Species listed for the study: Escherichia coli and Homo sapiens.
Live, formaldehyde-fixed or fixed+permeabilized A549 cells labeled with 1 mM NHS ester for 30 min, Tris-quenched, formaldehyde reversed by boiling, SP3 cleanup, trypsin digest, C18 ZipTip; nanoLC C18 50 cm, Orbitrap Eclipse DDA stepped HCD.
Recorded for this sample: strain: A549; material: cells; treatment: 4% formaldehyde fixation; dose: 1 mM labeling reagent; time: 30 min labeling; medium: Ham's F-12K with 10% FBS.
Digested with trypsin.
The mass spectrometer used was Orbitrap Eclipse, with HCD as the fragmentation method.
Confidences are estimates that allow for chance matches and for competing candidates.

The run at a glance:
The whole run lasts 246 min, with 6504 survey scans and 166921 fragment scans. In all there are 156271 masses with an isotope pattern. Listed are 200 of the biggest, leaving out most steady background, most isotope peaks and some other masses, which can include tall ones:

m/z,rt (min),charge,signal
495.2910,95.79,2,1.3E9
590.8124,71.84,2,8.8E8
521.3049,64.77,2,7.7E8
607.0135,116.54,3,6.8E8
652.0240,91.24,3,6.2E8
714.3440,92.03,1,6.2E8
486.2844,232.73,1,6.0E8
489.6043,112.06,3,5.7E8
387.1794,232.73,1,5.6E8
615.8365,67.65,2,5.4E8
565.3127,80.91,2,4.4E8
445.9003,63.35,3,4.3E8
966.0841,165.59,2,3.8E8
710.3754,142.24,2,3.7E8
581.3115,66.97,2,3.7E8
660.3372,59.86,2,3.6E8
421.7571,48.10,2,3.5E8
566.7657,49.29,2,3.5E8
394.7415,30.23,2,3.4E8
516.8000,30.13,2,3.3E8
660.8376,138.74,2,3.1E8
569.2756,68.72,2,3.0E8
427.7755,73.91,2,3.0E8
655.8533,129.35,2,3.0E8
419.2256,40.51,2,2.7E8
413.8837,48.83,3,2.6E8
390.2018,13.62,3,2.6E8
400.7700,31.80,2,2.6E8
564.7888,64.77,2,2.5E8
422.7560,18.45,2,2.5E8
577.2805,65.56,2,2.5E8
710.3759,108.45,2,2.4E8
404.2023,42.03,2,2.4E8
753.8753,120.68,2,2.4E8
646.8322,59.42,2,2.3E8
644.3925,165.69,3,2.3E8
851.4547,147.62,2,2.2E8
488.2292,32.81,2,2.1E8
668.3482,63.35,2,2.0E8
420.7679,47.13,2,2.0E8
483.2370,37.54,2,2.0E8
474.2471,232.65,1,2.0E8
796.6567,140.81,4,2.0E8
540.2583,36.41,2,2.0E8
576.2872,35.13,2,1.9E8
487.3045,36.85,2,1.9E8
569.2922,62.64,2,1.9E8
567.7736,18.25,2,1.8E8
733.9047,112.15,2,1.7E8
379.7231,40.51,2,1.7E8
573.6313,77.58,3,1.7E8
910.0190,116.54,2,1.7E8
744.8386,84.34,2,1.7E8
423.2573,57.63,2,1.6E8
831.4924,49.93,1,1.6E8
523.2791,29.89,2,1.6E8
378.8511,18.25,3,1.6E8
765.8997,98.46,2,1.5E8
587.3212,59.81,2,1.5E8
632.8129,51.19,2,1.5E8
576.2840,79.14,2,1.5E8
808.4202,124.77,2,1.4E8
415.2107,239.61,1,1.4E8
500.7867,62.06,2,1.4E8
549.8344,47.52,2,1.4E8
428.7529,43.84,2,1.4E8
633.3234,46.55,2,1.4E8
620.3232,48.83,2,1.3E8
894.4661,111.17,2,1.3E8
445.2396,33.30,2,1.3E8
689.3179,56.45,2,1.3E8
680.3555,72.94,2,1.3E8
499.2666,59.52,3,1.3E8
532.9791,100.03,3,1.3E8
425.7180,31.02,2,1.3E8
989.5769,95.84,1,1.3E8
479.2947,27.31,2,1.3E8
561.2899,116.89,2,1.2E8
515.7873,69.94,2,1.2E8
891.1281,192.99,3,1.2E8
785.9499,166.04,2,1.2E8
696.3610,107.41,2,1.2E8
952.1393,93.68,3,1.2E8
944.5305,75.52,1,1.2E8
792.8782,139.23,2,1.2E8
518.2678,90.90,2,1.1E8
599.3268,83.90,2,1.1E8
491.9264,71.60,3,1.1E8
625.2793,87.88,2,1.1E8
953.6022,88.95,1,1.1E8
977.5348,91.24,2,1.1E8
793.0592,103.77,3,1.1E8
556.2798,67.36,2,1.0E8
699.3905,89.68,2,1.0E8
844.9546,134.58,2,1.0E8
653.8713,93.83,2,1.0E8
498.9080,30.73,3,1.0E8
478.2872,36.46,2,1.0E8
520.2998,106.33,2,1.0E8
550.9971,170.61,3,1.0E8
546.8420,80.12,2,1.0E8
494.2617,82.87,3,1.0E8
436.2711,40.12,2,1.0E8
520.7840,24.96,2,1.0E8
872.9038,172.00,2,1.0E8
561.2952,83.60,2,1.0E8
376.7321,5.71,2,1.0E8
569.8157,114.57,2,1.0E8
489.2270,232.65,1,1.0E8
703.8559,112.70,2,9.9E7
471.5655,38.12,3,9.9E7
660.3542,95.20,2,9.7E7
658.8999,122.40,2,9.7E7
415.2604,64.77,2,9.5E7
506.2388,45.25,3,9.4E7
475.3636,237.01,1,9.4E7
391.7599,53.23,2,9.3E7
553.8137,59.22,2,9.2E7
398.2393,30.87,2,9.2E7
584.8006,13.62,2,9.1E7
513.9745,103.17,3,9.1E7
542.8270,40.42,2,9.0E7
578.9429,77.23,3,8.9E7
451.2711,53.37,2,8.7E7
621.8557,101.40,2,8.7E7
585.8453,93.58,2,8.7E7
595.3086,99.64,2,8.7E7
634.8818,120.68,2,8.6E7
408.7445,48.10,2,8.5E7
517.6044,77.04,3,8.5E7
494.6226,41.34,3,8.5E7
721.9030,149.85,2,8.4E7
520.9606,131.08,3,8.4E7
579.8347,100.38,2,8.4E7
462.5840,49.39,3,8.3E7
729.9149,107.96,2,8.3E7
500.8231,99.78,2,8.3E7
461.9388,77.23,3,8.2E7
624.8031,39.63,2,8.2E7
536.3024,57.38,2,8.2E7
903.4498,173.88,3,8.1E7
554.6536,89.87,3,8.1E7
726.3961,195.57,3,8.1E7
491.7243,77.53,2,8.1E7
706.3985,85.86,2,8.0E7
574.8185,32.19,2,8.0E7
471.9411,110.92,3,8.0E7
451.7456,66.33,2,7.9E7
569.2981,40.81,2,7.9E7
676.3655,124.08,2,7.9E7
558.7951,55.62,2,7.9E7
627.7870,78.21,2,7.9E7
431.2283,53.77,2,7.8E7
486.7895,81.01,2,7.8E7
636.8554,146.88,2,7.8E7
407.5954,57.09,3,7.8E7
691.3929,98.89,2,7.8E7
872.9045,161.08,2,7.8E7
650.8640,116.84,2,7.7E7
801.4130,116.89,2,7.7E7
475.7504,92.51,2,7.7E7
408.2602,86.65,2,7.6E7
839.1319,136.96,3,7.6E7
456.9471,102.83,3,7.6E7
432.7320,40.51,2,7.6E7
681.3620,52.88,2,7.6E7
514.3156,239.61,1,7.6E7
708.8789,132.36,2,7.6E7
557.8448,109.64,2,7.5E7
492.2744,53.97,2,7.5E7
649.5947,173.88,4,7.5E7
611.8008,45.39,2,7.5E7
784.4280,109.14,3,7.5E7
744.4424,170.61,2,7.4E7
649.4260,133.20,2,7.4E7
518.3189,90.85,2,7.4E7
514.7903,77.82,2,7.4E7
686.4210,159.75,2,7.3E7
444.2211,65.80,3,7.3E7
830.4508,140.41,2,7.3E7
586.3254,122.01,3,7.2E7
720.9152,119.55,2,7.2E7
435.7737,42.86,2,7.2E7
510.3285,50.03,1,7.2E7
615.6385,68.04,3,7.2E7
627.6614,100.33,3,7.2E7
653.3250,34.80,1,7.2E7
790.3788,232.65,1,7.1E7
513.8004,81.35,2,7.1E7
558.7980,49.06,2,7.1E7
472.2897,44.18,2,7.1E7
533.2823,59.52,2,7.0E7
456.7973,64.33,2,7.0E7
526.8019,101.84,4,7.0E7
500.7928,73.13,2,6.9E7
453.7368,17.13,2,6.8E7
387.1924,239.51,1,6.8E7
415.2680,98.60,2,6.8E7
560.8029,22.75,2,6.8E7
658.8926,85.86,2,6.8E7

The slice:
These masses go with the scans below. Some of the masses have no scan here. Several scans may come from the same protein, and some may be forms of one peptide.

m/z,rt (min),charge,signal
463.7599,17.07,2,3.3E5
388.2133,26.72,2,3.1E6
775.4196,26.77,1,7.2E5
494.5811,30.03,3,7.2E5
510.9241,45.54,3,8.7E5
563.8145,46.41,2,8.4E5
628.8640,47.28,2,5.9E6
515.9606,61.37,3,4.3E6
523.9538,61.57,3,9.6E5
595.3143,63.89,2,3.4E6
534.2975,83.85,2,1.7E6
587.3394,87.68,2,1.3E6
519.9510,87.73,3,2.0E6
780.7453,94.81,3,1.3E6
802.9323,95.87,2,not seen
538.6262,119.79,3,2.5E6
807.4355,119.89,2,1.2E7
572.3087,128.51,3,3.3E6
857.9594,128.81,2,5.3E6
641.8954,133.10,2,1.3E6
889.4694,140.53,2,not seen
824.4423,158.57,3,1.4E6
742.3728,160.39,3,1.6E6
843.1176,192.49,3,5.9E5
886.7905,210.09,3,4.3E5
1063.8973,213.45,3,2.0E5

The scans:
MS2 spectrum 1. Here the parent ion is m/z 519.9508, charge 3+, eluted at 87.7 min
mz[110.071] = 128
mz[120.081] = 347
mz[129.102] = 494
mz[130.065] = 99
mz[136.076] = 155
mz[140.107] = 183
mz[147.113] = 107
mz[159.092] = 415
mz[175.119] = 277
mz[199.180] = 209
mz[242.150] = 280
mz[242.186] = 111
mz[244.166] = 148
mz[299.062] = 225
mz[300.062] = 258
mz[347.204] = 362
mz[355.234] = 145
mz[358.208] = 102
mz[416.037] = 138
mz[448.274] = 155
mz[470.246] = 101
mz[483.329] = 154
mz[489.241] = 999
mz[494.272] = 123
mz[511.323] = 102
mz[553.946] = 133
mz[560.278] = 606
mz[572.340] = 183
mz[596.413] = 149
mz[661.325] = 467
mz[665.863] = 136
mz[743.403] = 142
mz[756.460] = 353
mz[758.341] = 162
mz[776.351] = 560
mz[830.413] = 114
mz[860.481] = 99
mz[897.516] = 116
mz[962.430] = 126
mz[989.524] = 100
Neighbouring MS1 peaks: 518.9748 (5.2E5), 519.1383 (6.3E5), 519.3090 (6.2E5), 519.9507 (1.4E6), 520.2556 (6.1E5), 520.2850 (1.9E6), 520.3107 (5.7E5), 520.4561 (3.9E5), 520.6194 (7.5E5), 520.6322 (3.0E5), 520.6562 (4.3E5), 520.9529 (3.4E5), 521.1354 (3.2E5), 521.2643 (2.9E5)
Marked peaks: 175.119 y1; 489.241 y4; 560.278 y5; 661.325 y6; 776.351 y7; 962.430 y8; 242.186 b2; 483.329 b4; 596.413 b5; 897.516 b7; 758.341 y7-18; 242.150 int. LQ; 355.234 int. LQI; 159.092 imm W
Rank 1: IKLQIWDTAGQER, strong
Protein: Ras-related protein Rab-1A (RAB1A, P62820) (or a close relative)

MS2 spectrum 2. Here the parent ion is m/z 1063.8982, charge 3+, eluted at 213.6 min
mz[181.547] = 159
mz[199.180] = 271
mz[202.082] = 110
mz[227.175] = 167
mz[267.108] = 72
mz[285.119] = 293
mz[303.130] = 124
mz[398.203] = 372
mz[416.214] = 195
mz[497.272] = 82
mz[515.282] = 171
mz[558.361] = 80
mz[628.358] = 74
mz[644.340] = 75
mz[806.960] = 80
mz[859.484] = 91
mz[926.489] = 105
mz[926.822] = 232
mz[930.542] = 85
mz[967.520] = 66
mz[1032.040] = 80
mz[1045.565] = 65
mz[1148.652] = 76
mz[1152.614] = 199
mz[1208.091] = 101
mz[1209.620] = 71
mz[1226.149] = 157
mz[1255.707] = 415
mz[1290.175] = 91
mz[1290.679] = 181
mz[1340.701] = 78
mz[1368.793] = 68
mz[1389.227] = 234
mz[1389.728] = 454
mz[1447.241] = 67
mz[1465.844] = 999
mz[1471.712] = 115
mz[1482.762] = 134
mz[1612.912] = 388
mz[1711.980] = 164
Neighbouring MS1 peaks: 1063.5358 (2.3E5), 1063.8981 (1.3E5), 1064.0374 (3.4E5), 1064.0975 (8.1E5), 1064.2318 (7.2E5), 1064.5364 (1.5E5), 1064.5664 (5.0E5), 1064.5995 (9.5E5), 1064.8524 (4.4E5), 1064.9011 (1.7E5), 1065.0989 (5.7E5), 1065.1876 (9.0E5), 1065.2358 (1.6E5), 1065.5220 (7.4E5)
Marked peaks: 1148.652 y10; 859.484 y15(2+); 967.520 y17(2+); 1032.040 y18(2+); 1152.614 y20(2+); 1226.149 y21(2+); 1290.175 y23(2+); 1340.701 y24(2+); 1389.227 y25(2+); 227.175 b2; 199.180 a2; 1290.679 y23(2+) 13C; 1389.728 y25(2+) 13C
Rank 1: LLADPTGAFGK(prop)ETDLLLDDSLVSIFGNRR, weak
Protein: Peroxiredoxin-5, mitochondrial (PRDX5, P30044), if the peptide is right

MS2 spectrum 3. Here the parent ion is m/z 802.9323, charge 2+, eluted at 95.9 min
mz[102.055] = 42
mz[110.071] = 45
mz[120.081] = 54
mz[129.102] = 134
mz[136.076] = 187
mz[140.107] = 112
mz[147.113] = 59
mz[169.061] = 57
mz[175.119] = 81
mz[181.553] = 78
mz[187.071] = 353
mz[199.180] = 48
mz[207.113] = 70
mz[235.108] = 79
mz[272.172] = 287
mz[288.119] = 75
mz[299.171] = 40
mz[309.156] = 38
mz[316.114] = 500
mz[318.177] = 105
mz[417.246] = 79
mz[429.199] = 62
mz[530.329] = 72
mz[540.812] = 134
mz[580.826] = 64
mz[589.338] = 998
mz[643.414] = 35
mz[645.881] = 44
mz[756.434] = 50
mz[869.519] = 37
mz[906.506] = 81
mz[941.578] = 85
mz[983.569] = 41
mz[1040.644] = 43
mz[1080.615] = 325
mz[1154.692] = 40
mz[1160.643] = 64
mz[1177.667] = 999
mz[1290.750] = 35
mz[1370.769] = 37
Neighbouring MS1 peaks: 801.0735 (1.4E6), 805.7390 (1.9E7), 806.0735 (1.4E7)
Marked peaks: 147.113 y1; 318.177 y3; 417.246 y4; 530.329 y5; 643.414 y6; 941.578 y8; 1040.644 y9; 1154.692 y10; 1370.769 y12; 235.108 b2; 129.102 y1-18; 207.113 a2; 102.055 imm E; 136.076 imm Y
Rank 1: YASENVNK(prop)LLVGNK, moderate
Protein: Ras-related protein Rab-1A (RAB1A, P62820) (or a close relative), if the peptide is right

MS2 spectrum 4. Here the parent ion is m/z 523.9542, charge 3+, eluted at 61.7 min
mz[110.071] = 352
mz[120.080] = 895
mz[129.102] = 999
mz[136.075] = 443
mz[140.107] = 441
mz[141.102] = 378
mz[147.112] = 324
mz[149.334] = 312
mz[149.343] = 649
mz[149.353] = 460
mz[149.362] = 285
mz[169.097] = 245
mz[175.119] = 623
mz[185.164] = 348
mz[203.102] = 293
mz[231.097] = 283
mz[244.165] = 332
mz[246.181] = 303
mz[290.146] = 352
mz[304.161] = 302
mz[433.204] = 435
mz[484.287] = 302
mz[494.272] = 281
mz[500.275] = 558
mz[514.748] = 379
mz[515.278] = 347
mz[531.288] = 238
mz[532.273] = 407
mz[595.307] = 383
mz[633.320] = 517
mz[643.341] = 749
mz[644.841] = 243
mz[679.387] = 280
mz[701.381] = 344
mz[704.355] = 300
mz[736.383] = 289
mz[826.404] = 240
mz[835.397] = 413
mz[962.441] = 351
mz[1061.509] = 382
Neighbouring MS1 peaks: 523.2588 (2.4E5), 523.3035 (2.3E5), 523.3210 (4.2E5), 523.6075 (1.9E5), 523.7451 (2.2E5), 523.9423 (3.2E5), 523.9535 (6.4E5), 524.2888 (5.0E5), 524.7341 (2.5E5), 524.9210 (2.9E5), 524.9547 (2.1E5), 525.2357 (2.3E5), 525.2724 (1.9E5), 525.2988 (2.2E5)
Marked peaks: 175.119 y1; 304.161 y2; 433.204 y3; 532.273 y4; 633.320 y5; 704.355 y6; 962.441 y8; 1061.509 y9; 595.307 y10(2+); 644.841 y11(2+); 701.381 y12(2+); 500.275 y13(3+); 169.097 b2; 141.102 a2
Rank 1: APLVKVEEATVEER, very strong
Protein: Ensconsin (MAP7, Q14244)

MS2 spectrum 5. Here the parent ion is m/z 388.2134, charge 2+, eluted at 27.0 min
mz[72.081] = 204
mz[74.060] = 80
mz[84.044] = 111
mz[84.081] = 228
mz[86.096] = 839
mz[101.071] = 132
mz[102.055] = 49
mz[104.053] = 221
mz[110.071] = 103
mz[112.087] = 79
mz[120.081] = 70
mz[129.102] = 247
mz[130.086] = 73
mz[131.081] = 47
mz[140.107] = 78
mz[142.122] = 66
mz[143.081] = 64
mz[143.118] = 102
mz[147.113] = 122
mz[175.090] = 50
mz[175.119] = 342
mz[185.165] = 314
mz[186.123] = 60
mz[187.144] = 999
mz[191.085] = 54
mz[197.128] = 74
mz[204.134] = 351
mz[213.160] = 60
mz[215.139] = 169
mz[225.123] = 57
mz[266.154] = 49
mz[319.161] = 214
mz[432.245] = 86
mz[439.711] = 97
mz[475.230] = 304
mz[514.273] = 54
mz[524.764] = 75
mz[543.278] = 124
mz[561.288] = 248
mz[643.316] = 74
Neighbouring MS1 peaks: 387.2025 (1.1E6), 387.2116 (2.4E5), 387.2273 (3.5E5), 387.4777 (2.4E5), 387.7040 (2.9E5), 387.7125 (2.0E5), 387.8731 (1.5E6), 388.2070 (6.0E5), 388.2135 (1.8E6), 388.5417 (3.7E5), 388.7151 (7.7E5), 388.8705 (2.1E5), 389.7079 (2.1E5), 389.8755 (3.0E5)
Marked peaks: 147.113 y1; 204.134 y2; 319.161 y3; 432.245 y4; 561.288 y5; 215.139 b2; 129.102 y1-18; 130.086 y1-17; 186.123 y2-18; 543.278 y5-18; 197.128 b2-18; 74.060 a1; 187.144 a2; 84.044 imm E-18; 84.081 imm K-17; 86.096 imm L/I; 102.055 imm E
Rank 1: TIELDGK, very strong
Protein: Ras-related protein Rab-1A (RAB1A, P62820) (or a close relative)

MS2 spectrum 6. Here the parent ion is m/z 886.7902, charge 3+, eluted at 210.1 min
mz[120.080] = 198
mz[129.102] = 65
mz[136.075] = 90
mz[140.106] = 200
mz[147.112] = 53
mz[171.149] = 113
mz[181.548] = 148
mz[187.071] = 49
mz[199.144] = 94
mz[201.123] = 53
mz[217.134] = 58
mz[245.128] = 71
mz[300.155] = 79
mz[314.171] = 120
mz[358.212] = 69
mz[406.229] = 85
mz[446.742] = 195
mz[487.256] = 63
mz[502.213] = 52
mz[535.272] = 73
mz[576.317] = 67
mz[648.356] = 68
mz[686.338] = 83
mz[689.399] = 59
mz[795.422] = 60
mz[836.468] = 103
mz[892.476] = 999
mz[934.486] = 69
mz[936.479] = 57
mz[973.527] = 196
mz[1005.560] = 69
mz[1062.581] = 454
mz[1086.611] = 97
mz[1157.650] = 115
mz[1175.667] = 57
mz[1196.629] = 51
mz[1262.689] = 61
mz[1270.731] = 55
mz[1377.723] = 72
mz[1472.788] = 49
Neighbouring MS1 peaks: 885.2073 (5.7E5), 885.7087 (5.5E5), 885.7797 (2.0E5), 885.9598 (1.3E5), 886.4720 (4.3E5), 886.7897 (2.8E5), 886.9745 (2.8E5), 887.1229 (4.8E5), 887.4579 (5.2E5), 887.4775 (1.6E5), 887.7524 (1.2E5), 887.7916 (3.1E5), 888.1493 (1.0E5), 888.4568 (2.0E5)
Marked peaks: 147.112 y1; 406.229 y4; 535.272 y5; 648.356 y6; 795.422 y7; 892.476 y8; 446.742 y8(2+); 1005.560 y9; 1062.581 y10; 1175.667 y11; 1262.689 y12; 1377.723 y13; 199.144 b2; 314.171 b3; 934.486 b8; 129.102 y1-18; 201.123 y2-17; 1157.650 y11-18; 171.149 a2; 187.071 int. AD; 217.134 int. PF-28; 245.128 int. PF; 358.212 int. IPF; 487.256 int. PFLE; 120.080 imm F; 136.075 imm Y
Rank 1: VVDYTTAK(prop)EFADSLGIPFLETSAK, strong
Protein: Ras-related protein Rab-1A (RAB1A, P62820)

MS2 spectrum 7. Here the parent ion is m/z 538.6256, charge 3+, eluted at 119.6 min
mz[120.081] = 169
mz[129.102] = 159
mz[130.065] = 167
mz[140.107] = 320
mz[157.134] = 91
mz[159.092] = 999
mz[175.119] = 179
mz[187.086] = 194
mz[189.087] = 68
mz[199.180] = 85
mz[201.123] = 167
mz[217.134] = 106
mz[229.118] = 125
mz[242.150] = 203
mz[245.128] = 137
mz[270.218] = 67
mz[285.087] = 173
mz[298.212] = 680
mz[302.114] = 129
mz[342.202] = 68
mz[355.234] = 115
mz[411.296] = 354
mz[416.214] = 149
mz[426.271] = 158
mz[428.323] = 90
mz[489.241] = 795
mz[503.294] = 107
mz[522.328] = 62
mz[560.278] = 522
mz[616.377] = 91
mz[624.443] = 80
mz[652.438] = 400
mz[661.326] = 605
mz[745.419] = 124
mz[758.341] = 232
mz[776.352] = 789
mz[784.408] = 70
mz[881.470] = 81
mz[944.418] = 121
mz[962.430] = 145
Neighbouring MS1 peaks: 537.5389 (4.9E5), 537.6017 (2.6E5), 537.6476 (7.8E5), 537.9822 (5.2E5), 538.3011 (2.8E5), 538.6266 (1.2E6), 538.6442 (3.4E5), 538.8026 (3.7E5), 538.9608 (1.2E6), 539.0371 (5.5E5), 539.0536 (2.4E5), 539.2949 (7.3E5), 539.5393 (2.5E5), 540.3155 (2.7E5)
Relative to scan 1, the neutral mass is about 56.02 Da heavier. The peaks in common include scan 1's y1, y4, y5, y6, y7 and y8. Moved by the same mass: that scan's b2 to 298.212, b5 to 652.438.
Marked peaks: 175.119 y1; 489.241 y4; 560.278 y5; 661.326 y6; 776.352 y7; 962.430 y8; 298.212 b2; 411.296 b3; 652.438 b5; 758.341 y7-18; 944.418 y8-18; 522.328 b4-17; 270.218 a2; 624.443 a5; 242.150 int. LQ; 302.114 int. WD; 355.234 int. LQI; 426.271 int. K(prop)LQ; 159.092 imm W
Rank 1: IK(prop)LQIWDTAGQER, strong
Protein: Ras-related protein Rab-1A (RAB1A, P62820) (or a close relative)

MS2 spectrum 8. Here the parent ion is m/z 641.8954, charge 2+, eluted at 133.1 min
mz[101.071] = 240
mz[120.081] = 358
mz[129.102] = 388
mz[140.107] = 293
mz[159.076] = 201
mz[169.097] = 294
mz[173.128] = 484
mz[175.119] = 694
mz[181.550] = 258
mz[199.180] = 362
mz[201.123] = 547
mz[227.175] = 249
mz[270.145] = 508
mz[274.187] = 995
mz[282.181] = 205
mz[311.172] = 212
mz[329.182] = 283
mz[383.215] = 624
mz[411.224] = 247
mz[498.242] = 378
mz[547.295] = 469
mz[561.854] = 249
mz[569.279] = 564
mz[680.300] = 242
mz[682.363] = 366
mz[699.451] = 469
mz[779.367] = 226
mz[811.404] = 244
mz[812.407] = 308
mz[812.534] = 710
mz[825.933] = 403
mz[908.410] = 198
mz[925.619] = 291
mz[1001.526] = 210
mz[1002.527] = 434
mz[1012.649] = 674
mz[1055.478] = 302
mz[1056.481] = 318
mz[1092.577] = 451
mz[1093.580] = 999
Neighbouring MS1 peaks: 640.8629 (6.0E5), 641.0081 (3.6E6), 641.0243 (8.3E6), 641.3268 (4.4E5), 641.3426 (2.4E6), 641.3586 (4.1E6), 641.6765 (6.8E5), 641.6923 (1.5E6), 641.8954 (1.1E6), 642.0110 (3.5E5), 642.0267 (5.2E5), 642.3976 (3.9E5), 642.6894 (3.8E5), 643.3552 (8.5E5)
Marked peaks: 175.119 y1; 699.451 y5; 812.534 y6; 925.619 y7; 1012.649 y8; 561.854 y9-18(2+); 101.071 imm Q
Rank 1: AAQSLLNK(prop)LIR, strong
Protein: ATP-dependent RNA helicase DDX19A (DDX19A, Q9NUU7) (or a close relative)

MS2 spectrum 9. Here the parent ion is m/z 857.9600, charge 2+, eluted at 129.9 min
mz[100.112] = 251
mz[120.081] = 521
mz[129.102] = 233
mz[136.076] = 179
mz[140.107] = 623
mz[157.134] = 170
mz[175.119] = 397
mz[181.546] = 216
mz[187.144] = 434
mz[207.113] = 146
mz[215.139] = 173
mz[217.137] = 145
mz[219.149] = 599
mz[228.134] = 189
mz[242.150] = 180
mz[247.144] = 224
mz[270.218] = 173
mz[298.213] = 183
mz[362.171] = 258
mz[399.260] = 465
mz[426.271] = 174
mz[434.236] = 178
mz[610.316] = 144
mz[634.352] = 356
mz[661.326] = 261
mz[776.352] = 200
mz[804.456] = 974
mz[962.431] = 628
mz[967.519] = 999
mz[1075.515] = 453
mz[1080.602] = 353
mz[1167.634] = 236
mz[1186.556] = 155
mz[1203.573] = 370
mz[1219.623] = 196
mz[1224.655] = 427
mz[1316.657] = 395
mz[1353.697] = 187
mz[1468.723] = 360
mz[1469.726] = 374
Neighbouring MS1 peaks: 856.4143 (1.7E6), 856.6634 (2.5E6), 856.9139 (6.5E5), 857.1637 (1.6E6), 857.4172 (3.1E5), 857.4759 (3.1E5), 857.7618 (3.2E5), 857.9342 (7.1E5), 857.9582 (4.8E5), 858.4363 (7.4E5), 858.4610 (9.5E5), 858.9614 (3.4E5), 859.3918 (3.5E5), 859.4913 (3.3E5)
Compared with scan 7, the neutral mass is about 101.05 Da heavier. Shared peaks include scan 7's y1, y6, y7 and y8. Moved by the same mass: that scan's b2 to 399.260 (b3 here).
Marked peaks: 175.119 y1; 661.326 y6; 776.352 y7; 962.431 y8; 1075.515 y9; 1203.573 y10; 1316.657 y11; 215.139 b2; 399.260 b3; 1186.556 y10-17; 187.144 a2; 426.271 int. K(prop)LQ
Rank 1: TIK(prop)LQIWDTAGQER, strong
Protein: Ras-related protein Rab-1A (RAB1A, P62820) (or a close relative)

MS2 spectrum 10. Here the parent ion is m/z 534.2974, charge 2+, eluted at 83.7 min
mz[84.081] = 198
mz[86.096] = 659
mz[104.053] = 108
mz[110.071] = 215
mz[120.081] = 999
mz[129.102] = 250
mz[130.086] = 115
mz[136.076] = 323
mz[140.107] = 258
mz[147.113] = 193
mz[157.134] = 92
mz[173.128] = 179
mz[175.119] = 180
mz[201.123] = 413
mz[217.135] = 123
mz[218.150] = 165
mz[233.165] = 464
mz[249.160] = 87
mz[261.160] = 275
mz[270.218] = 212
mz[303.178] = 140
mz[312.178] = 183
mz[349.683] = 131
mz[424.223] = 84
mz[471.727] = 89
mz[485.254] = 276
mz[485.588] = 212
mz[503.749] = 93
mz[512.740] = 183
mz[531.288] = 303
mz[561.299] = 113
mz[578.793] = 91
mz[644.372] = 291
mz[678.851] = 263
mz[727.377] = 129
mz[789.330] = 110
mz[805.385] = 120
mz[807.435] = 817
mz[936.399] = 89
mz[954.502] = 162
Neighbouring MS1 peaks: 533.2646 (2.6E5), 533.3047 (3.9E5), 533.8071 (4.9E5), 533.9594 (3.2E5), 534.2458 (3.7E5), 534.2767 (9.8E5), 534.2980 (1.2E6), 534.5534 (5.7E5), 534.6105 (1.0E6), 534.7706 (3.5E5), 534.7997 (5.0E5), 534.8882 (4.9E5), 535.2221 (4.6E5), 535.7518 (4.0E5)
Marked peaks: 175.119 y1; 303.178 y2; 531.288 y4; 644.372 y5; 807.435 y6; 954.502 y7; 261.160 b2; 424.223 b3; 233.165 a2; 86.096 imm L/I; 120.081 imm F; 136.076 imm Y
Rank 1: IFYIVEQR, very strong
Protein: Histidine--tRNA ligase, mitochondrial (HARS2, P49590)

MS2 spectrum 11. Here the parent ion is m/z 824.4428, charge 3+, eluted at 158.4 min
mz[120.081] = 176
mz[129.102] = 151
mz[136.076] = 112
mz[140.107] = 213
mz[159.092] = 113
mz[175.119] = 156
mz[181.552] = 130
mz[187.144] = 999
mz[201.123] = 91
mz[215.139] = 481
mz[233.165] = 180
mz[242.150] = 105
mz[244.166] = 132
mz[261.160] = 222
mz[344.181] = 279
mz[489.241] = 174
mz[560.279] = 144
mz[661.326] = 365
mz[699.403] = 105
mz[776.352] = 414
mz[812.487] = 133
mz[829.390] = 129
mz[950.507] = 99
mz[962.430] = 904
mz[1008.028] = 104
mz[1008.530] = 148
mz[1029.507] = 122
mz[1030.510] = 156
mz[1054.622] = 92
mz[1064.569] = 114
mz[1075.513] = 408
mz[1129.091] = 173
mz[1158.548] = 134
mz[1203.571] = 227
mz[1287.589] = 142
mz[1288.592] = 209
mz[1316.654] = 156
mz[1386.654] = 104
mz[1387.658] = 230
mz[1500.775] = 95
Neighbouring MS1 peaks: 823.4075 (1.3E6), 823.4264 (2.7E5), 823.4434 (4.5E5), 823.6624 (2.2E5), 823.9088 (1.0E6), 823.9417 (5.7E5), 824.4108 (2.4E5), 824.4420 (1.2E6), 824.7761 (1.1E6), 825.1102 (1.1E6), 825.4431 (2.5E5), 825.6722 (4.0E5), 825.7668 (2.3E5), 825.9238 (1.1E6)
Relative to scan 9, this peptide measures about 756.40 Da heavier. Shared peaks include scan 9's b2, y1, y6, y7, y8, y9, y10 and y11.
Marked peaks: 175.119 y1; 489.241 y4; 560.279 y5; 661.326 y6; 776.352 y7; 962.430 y8; 1075.513 y9; 1203.571 y10; 1316.654 y11; 1500.775 y12; 950.507 y16(2+); 1008.028 y17(2+); 1064.569 y18(2+); 1129.091 y19(2+); 215.139 b2; 344.181 b3; 187.144 a2; 242.150 int. LQ; 159.092 imm W; 1008.530 y17(2+) 13C
Rank 1: TIELDGKTIK(prop)LQIWDTAGQER, weak; or TIELDGK(prop)TIKLQIWDTAGQER, very weak
Same sequence; the site is what is uncertain.
Protein: Ras-related protein Rab-1A (RAB1A, P62820) (or a close relative)

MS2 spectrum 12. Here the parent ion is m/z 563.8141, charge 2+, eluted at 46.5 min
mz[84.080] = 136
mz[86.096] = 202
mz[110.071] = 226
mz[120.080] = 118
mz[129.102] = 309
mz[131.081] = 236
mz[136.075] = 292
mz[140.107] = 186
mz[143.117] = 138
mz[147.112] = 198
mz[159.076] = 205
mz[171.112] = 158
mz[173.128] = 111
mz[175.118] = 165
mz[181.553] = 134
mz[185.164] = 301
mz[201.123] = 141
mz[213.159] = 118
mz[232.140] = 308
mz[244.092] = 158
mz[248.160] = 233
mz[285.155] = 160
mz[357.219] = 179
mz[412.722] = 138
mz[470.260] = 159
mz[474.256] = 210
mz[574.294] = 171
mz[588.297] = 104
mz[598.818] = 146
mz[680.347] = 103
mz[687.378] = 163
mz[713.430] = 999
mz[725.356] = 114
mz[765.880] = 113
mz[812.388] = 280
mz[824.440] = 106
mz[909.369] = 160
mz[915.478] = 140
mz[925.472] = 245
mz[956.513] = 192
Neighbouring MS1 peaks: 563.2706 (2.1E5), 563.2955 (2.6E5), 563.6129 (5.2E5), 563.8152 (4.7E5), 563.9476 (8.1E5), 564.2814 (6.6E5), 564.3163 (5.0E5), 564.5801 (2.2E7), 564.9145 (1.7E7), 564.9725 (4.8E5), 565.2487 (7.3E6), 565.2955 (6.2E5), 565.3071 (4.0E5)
Marked peaks: 175.118 y1; 232.140 y2; 713.430 y6; 357.219 y6(2+); 956.513 y8; 171.112 b2; 285.155 b3; 143.117 a2; 86.096 imm L/I
Rank 1: VANEPSLK(prop)GR, strong
Protein: Ensconsin (MAP7, Q14244)

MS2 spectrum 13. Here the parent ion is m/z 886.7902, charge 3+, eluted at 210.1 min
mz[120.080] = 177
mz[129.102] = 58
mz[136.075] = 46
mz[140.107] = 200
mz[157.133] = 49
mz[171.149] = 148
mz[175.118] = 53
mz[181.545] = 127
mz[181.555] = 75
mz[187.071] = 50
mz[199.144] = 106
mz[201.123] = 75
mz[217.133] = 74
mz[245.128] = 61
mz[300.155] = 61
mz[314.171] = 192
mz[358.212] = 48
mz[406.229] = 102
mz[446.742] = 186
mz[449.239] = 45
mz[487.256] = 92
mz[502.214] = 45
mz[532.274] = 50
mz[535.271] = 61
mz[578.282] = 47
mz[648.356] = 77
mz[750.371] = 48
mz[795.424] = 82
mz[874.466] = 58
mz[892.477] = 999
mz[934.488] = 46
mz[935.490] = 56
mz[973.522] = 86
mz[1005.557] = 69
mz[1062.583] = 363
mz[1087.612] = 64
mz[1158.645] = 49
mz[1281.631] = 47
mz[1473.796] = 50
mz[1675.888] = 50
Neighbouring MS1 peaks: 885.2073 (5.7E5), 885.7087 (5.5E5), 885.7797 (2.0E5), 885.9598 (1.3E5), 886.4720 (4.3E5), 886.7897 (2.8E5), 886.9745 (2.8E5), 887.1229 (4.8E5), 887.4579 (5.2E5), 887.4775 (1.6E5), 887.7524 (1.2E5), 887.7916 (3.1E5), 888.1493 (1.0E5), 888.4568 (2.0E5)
The same precursor as scan 6 and at about the same time. Recurring here: scan 6's y4, y5, y6, y7, y8, y8(2+), y9 and y10.
Marked peaks: 406.229 y4; 535.271 y5; 648.356 y6; 795.424 y7; 892.477 y8; 446.742 y8(2+); 1005.557 y9; 1062.583 y10; 199.144 b2; 314.171 b3; 578.282 b5; 750.371 b7; 934.488 b8; 532.274 b9(2+); 1281.631 b11; 129.102 y1-18; 201.123 y2-17; 874.466 y8-18; 1158.645 y11-17; 171.149 a2; 187.071 int. AD; 217.133 int. PF-28; 245.128 int. PF; 358.212 int. IPF; 487.256 int. PFLE; 120.080 imm F; 136.075 imm Y
Rank 1: VVDYTTAK(prop)EFADSLGIPFLETSAK, strong
Protein: Ras-related protein Rab-1A (RAB1A, P62820)

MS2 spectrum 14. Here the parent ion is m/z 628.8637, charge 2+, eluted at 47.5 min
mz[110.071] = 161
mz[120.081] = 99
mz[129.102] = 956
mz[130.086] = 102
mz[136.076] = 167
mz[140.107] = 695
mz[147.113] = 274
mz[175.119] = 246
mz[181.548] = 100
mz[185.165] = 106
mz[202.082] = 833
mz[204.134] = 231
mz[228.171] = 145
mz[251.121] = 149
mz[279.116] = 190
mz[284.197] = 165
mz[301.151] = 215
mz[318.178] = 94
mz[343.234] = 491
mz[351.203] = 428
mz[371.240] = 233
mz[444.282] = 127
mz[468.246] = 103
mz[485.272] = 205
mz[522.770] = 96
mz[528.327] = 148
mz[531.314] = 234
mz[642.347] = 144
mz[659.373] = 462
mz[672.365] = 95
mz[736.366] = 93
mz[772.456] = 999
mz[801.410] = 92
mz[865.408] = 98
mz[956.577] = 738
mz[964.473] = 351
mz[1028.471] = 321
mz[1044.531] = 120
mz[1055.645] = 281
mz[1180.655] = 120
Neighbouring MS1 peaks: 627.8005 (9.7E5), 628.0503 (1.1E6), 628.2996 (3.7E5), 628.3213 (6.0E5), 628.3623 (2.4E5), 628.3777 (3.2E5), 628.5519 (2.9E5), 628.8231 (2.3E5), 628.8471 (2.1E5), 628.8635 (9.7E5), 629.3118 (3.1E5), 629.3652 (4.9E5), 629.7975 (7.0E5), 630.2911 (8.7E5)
Marked peaks: 147.113 y1; 343.234 y3; 444.282 y4; 531.314 y5; 659.373 y6; 772.456 y7; 956.577 y8; 1055.645 y9; 528.327 y9(2+); 202.082 b2; 301.151 b3; 485.272 b4; 129.102 y1-18; 130.086 y1-17; 228.171 y2-18; 642.347 y6-17; 468.246 b4-17; 284.197 int. VK(prop)
Rank 1: SNVK(prop)IQSTPVK, strong
Protein: Ras-related protein Rab-1A (RAB1A, P62820)

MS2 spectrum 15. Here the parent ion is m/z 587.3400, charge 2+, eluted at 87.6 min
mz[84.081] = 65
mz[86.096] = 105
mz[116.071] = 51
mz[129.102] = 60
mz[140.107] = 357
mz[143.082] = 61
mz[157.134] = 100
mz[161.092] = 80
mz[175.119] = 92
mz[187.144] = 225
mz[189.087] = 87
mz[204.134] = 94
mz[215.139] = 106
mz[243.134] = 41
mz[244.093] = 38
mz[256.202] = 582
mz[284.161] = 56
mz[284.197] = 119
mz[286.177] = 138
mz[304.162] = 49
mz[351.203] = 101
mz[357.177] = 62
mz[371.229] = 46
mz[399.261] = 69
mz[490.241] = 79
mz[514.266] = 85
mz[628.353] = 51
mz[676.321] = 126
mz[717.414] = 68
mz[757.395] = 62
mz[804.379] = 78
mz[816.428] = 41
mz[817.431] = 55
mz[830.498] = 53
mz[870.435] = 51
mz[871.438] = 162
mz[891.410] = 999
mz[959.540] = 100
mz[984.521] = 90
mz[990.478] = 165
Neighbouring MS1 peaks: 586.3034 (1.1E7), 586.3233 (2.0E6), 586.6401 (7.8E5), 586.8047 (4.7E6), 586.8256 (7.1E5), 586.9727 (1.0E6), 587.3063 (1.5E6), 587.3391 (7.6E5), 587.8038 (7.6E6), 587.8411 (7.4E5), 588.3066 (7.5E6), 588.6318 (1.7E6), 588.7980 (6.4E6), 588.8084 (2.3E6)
Marked peaks: 717.414 y6; 830.498 y7; 959.540 y8; 215.139 b2; 129.102 y1-18; 187.144 a2; 84.081 imm K-17; 86.096 imm L/I
Rank 1: TIELDGK(prop)TIK, very weak; or TIELDGKTIK(prop), very weak
Same sequence; the site is what is uncertain.
Protein: Ras-related protein Rab-1A (RAB1A, P62820) (or a close relative), if the peptide is right

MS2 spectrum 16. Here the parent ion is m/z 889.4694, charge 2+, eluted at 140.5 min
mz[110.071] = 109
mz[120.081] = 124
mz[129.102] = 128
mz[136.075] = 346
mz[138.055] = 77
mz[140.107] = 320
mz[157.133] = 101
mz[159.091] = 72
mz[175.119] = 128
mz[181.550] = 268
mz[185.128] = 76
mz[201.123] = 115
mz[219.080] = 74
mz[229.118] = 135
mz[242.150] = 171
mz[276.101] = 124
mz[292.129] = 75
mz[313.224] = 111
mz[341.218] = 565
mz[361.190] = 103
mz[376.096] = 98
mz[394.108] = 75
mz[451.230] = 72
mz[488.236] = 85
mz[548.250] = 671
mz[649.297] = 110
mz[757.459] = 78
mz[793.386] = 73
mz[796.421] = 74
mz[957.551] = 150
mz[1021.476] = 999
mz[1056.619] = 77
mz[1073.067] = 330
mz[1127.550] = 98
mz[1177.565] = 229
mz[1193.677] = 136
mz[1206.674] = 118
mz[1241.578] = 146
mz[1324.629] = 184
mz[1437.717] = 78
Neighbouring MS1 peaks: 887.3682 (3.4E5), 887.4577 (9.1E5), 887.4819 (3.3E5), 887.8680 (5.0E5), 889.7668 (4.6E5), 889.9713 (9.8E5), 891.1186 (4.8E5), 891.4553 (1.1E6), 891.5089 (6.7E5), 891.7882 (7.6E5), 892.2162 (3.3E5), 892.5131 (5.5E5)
Marked peaks: 548.250 y5; 649.297 y6; 1021.476 y10; 1177.565 y12; 1324.629 y13; 1437.717 y14; 242.150 b2; 341.218 b3; 757.459 b7; 129.102 y1-18; 157.133 a1; 313.224 a3; 120.081 imm F
Rank 1: K(prop)GVLFGVPGAFTPGC(cam)SK, weak
Protein: Peroxiredoxin-5, mitochondrial (PRDX5, P30044), if the peptide is right

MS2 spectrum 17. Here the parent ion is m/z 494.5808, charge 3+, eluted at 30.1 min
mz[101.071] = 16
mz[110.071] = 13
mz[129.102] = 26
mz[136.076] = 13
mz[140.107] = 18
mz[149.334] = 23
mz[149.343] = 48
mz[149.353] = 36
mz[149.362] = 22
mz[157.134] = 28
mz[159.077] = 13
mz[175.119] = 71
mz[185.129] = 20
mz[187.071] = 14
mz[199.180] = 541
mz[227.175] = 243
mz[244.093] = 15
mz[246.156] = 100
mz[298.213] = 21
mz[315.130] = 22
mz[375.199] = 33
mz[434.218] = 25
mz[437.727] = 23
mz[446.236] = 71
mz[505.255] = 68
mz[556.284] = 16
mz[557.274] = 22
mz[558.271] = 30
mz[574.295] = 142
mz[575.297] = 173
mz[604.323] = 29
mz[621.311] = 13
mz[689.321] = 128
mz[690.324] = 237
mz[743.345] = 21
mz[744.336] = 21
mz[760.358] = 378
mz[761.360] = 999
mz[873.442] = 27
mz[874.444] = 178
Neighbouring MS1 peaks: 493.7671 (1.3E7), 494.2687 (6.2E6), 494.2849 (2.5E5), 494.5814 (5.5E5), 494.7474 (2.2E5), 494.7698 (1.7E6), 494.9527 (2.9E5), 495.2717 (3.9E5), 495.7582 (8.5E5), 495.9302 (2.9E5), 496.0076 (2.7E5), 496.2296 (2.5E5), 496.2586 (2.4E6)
Marked peaks: 175.119 y1; 434.218 y3; 505.255 y4; 604.323 y5; 621.311 b5; 101.071 imm Q; 110.071 imm H
Rank 1: NQHLQEQVAMQR, strong
Protein: Kinesin-like protein KIFC3 (KIFC3, Q9BVG8)
Probable co-eluting peptide: LLADQAEAR (2+), giving 227.175 b2; 246.156 y2; 298.213 b3; 375.199 y3; 446.236 y4; 574.295 y5; 689.321 y6; 760.358 y7; 873.442 y8

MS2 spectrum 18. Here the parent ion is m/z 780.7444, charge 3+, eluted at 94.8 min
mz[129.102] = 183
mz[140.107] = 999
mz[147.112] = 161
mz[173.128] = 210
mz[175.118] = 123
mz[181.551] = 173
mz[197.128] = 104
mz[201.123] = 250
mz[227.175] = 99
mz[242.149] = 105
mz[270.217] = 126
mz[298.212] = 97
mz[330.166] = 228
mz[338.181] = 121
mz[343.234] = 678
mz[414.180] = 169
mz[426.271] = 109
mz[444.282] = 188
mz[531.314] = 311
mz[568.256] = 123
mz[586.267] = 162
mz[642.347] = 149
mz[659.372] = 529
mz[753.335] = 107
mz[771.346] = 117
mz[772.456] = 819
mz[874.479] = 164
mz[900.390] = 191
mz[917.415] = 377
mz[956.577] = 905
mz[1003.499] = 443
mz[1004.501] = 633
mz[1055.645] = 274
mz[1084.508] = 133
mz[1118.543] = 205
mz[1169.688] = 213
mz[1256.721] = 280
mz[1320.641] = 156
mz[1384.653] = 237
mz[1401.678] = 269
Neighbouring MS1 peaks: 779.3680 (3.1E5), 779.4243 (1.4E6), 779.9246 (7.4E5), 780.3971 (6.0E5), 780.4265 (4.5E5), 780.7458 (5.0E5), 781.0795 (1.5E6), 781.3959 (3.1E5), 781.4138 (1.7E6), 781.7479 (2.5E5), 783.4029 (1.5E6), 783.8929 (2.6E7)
Against scan 14, the neutral mass is about 1083.50 Da heavier. Recurring here: that scan's y1, y3, y4, y5, y6, y7, y8 and y9. Shifted by that mass: that scan's b3 to 1384.653 (b15 here).
Marked peaks: 147.112 y1; 343.234 y3; 444.282 y4; 531.314 y5; 659.372 y6; 772.456 y7; 956.577 y8; 1055.645 y9; 1169.688 y10; 1256.721 y11; 414.180 b5; 586.267 b7; 771.346 b10; 900.390 b11; 1084.508 b12; 1384.653 b15; 129.102 y1-18; 426.271 y4-18; 642.347 y6-17; 568.256 b7-18; 753.335 b10-18; 197.128 int. PV; 242.149 int. IQ; 270.217 int. K(prop)I-28; 298.212 int. K(prop)I
Rank 1: MGPGATAGGAEK(prop)SNVK(prop)IQSTPVK, strong
Protein: Ras-related protein Rab-1A (RAB1A, P62820)

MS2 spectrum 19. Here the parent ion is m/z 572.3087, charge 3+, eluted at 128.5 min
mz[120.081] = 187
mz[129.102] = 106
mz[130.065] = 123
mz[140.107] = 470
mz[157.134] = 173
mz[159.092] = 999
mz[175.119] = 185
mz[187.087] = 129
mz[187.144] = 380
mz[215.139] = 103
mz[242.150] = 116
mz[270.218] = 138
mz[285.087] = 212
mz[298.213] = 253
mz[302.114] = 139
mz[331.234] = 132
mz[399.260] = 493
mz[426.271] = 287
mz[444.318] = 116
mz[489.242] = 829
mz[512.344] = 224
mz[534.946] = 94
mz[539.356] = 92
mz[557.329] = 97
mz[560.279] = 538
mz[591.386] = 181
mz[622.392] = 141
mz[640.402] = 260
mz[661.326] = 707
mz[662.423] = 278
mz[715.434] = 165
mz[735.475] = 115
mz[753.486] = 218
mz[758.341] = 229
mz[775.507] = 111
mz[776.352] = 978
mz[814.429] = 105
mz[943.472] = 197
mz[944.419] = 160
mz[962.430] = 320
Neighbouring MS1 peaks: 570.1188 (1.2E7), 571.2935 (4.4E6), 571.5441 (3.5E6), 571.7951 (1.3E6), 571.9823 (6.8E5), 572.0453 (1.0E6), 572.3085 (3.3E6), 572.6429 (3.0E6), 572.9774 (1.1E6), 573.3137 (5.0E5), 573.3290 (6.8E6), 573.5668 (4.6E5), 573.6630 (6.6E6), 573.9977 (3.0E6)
Same neutral mass as scan 9, in a different charge state. Shared peaks include scan 9's b2, b3, y1, y6, y7 and y8.
Marked peaks: 175.119 y1; 489.242 y4; 560.279 y5; 661.326 y6; 776.352 y7; 962.430 y8; 215.139 b2; 399.260 b3; 512.344 b4; 640.402 b5; 753.486 b6; 758.341 y7-18; 944.419 y8-18; 622.392 b5-18; 735.475 b6-18; 187.144 a2; 242.150 int. LQ; 270.218 int. IK(prop)-28; 298.213 int. IK(prop); 302.114 int. WD; 426.271 int. K(prop)LQ; 539.356 int. IK(prop)LQ; 159.092 imm W
Rank 1: TIK(prop)LQIWDTAGQER, strong
Protein: Ras-related protein Rab-1A (RAB1A, P62820) (or a close relative)

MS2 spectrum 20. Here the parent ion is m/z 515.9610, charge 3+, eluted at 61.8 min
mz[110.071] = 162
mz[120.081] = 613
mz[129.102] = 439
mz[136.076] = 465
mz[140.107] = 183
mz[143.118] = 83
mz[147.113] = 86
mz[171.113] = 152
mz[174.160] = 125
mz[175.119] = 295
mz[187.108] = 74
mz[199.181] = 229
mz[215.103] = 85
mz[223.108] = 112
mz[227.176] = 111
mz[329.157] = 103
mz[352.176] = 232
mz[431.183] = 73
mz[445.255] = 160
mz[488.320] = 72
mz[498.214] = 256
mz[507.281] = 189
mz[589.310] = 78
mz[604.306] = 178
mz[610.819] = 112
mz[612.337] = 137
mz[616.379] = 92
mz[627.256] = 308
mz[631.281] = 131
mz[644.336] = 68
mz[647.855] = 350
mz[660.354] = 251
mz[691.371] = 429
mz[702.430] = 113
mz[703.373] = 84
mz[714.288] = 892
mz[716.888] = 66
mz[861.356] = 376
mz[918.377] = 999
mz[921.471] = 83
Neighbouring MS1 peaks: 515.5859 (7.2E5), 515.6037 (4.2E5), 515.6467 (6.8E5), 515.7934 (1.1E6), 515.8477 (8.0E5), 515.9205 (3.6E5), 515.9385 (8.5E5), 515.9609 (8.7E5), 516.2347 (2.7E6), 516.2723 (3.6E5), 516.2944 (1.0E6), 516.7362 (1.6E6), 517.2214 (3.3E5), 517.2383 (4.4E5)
Marked peaks: 147.113 y1; 921.471 y7; 610.819 y10(2+); 660.354 y11(2+); 227.176 b2; 507.281 b9(2+); 129.102 y1-18; 199.181 a2
Rank 1: LLVGNKC(cam)DLTTK(prop)K, moderate
Protein: Ras-related protein Rab-1A (RAB1A, P62820), if the peptide is right

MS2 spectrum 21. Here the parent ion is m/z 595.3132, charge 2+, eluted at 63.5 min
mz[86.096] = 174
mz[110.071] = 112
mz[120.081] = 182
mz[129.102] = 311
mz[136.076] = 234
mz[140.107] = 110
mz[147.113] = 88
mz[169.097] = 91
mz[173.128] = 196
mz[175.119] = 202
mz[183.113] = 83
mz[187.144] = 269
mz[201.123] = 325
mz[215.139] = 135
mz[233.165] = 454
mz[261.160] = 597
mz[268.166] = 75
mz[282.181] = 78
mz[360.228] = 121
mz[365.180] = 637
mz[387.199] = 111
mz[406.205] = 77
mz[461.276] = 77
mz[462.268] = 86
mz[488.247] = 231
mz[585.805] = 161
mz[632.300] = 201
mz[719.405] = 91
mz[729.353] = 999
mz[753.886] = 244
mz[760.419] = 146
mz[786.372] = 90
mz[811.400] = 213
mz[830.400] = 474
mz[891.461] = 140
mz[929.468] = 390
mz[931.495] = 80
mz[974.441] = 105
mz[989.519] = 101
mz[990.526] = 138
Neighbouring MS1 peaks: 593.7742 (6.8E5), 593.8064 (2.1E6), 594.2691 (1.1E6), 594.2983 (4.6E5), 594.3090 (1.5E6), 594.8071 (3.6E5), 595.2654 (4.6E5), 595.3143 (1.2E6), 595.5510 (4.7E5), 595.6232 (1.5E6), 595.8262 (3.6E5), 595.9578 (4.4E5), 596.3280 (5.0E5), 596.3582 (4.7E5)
Marked peaks: 175.119 y1; 406.205 y4; 632.300 y6; 729.353 y7; 365.180 y7(2+); 830.400 y8; 929.468 y9; 261.160 b2; 360.228 b3; 461.276 b4; 233.165 a2; 173.128 int. VT-28; 183.113 int. VT-18; 201.123 int. VT; 86.096 imm L/I; 120.081 imm F
Rank 1: LFVTPPEGSSR, very strong
Protein: Ensconsin (MAP7, Q14244)

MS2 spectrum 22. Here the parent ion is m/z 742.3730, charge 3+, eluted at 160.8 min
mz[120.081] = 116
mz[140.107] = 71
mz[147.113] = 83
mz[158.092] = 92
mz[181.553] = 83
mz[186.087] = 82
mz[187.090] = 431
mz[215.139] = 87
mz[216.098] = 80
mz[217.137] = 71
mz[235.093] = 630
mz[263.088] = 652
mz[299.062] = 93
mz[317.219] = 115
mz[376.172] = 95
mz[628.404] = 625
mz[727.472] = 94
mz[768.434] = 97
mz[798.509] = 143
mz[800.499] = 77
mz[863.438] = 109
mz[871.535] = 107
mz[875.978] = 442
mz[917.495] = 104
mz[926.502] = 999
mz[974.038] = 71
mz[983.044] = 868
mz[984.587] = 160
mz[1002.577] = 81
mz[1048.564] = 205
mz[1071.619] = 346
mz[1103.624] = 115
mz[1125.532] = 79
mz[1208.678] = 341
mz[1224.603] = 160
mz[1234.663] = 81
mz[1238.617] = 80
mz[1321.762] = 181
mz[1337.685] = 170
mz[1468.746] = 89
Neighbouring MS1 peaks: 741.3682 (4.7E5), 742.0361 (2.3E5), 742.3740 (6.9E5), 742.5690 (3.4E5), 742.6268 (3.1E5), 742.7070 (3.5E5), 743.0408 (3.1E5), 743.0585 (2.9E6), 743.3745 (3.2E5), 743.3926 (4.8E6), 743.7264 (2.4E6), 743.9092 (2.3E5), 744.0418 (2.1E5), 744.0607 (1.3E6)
Marked peaks: 800.499 y6; 871.535 y7; 1002.577 y8; 1103.624 y9; 1234.663 y10; 863.438 y14(2+); 186.087 b2; 158.092 a2; 120.081 imm F
Rank 1: NATNVEQSFMTMAAEIK(prop)KR, very weak; or NATNVEQSFMTMAAEIKK(prop)R, very weak
Same sequence; the site is what is uncertain.
Protein: Ras-related protein Rab-1A (RAB1A, P62820), if the peptide is right

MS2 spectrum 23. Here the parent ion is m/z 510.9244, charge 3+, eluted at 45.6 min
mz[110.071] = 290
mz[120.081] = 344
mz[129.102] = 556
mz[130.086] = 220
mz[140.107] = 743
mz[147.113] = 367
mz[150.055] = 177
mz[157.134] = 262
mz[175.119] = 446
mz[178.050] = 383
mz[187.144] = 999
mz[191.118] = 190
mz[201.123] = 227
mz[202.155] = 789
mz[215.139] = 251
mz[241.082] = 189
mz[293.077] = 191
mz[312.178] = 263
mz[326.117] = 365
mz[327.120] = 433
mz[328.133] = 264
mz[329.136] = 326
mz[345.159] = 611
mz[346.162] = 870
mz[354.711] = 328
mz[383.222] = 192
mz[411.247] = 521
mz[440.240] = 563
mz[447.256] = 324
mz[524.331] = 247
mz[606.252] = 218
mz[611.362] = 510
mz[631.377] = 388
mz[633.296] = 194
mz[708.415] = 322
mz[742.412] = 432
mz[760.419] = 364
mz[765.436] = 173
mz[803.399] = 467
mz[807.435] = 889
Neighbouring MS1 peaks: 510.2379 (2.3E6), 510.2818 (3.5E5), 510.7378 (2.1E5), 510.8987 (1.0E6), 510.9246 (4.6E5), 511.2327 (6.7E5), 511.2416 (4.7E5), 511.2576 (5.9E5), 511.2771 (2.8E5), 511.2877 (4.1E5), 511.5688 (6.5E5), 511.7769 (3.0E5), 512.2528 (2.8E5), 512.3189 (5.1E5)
Marked peaks: 147.113 y1; 447.256 y4; 631.377 y5; 760.419 y6; 129.102 y1-18; 130.086 y1-17; 742.412 y6-18
Rank 1: MGPGATAGGAEK(prop)SNVK, weak
Protein: Ras-related protein Rab-1A (RAB1A, P62820), if the peptide is right

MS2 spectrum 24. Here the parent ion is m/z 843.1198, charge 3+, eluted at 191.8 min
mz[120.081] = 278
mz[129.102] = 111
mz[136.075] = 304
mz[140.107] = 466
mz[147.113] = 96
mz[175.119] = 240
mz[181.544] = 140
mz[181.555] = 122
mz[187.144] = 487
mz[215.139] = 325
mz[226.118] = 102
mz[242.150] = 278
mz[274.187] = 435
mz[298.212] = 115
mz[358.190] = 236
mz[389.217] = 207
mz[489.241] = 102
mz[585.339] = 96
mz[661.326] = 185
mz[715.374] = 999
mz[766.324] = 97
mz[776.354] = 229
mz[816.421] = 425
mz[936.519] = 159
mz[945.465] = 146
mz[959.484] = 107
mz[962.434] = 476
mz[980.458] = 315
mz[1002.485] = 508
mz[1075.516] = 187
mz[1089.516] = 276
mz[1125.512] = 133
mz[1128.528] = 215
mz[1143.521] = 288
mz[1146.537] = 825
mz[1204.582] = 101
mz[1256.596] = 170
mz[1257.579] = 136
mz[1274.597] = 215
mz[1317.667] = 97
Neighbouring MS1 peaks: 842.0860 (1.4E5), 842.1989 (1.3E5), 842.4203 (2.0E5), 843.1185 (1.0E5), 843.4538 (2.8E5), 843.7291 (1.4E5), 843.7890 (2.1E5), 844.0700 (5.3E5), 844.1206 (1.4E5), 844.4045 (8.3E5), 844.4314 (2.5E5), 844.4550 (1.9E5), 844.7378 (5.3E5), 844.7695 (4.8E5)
Marked peaks: 175.119 y1; 489.241 y4; 661.326 y6; 776.354 y7; 962.434 y8; 1075.516 y9; 215.139 b2; 187.144 a2
Rank 1: TIELDGK(prop)TIK(prop)LQIWDTAGQER, very weak
Protein: Ras-related protein Rab-1A (RAB1A, P62820) (or a close relative), if the peptide is right

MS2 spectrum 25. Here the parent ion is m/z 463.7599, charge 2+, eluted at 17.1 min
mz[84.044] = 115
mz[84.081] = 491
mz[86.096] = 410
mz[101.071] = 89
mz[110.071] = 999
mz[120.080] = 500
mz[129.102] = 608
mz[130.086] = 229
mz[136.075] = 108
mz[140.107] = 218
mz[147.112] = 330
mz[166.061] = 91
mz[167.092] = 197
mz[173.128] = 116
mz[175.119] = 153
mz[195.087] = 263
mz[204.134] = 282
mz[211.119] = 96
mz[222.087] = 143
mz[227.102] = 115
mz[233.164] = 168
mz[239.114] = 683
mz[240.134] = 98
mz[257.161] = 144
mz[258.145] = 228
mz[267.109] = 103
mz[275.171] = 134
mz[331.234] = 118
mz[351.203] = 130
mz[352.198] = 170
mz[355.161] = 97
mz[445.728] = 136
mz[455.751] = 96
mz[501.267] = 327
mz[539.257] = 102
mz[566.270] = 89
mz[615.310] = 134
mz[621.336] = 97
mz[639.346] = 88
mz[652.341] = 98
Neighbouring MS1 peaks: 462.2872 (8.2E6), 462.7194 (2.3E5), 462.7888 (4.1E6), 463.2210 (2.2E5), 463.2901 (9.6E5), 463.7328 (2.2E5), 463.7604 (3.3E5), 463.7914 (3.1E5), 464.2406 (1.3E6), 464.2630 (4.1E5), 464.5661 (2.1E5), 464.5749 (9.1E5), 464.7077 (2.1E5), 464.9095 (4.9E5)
Marked peaks: 147.112 y1; 331.234 y2; 267.109 b2; 129.102 y1-18; 130.086 y1-17; 239.114 a2; 84.044 imm E-18; 84.081 imm K-17; 110.071 imm H
Rank 1: HEMVVK(prop)K, very weak
Protein: Histidine--tRNA ligase, mitochondrial (HARS2, P49590), if the peptide is right

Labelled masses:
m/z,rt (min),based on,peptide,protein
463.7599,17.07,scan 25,HEMVVK(prop)K (only a guess),"HARS2, if the peptide is right"
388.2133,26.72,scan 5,TIELDGK,RAB1A (or a close relative)
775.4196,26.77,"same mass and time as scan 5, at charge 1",TIELDGK,RAB1A (or a close relative)
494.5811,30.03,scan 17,NQHLQEQVAMQR,KIFC3
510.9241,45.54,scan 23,MGPGATAGGAEK(prop)SNVK (only a guess),"RAB1A, if the peptide is right"
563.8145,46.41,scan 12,VANEPSLK(prop)GR,MAP7
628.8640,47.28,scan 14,SNVK(prop)IQSTPVK,RAB1A
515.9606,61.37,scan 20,LLVGNKC(cam)DLTTK(prop)K (uncertain),"RAB1A, if the peptide is right"
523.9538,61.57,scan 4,APLVKVEEATVEER,MAP7
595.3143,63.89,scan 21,LFVTPPEGSSR,MAP7
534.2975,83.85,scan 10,IFYIVEQR,HARS2
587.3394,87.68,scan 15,TIELDGK(prop)TIK (only a guess),"RAB1A (or a close relative), if the peptide is right"
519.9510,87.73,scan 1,IKLQIWDTAGQER,RAB1A (or a close relative)
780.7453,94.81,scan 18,MGPGATAGGAEK(prop)SNVK(prop)IQSTPVK,RAB1A
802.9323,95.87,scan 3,YASENVNK(prop)LLVGNK (uncertain),"RAB1A (or a close relative), if the peptide is right"
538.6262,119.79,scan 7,IK(prop)LQIWDTAGQER,RAB1A (or a close relative)
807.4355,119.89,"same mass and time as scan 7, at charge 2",IK(prop)LQIWDTAGQER,RAB1A (or a close relative)
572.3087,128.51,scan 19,TIK(prop)LQIWDTAGQER,RAB1A (or a close relative)
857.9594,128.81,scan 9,TIK(prop)LQIWDTAGQER,RAB1A (or a close relative)
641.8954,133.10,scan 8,AAQSLLNK(prop)LIR,DDX19A (or a close relative)
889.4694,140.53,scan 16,K(prop)GVLFGVPGAFTPGC(cam)SK (only a guess),"PRDX5, if the peptide is right"
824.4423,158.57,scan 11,TIELDGKTIK(prop)LQIWDTAGQER (site uncertain),RAB1A (or a close relative)
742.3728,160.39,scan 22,NATNVEQSFMTMAAEIK(prop)KR (only a guess),"RAB1A, if the peptide is right"
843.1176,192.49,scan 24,TIELDGK(prop)TIK(prop)LQIWDTAGQER (only a guess),"RAB1A (or a close relative), if the peptide is right"
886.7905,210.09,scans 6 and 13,VVDYTTAK(prop)EFADSLGIPFLETSAK,RAB1A
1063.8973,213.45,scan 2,LLADPTGAFGK(prop)ETDLLLDDSLVSIFGNRR (only a guess),"PRDX5, if the peptide is right"

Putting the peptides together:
- Scans 1, 5, 6, 7, 9, 11, 13, 14, 18 and 19: 7 peptides of Ras-related protein Rab-1A (RAB1A, P62820). These scans cover residues 52-72, 133-156 and 176-198 of its 205 residues. 4 of the peptides could also come from a close relative. Scans 3, 15, 20, 22, 23 and 24 may belong here too.
- Scans 4, 12 and 21: 3 peptides of Ensconsin (MAP7, Q14244). These scans cover residues 274-284 and 392-415 of its 749 residues.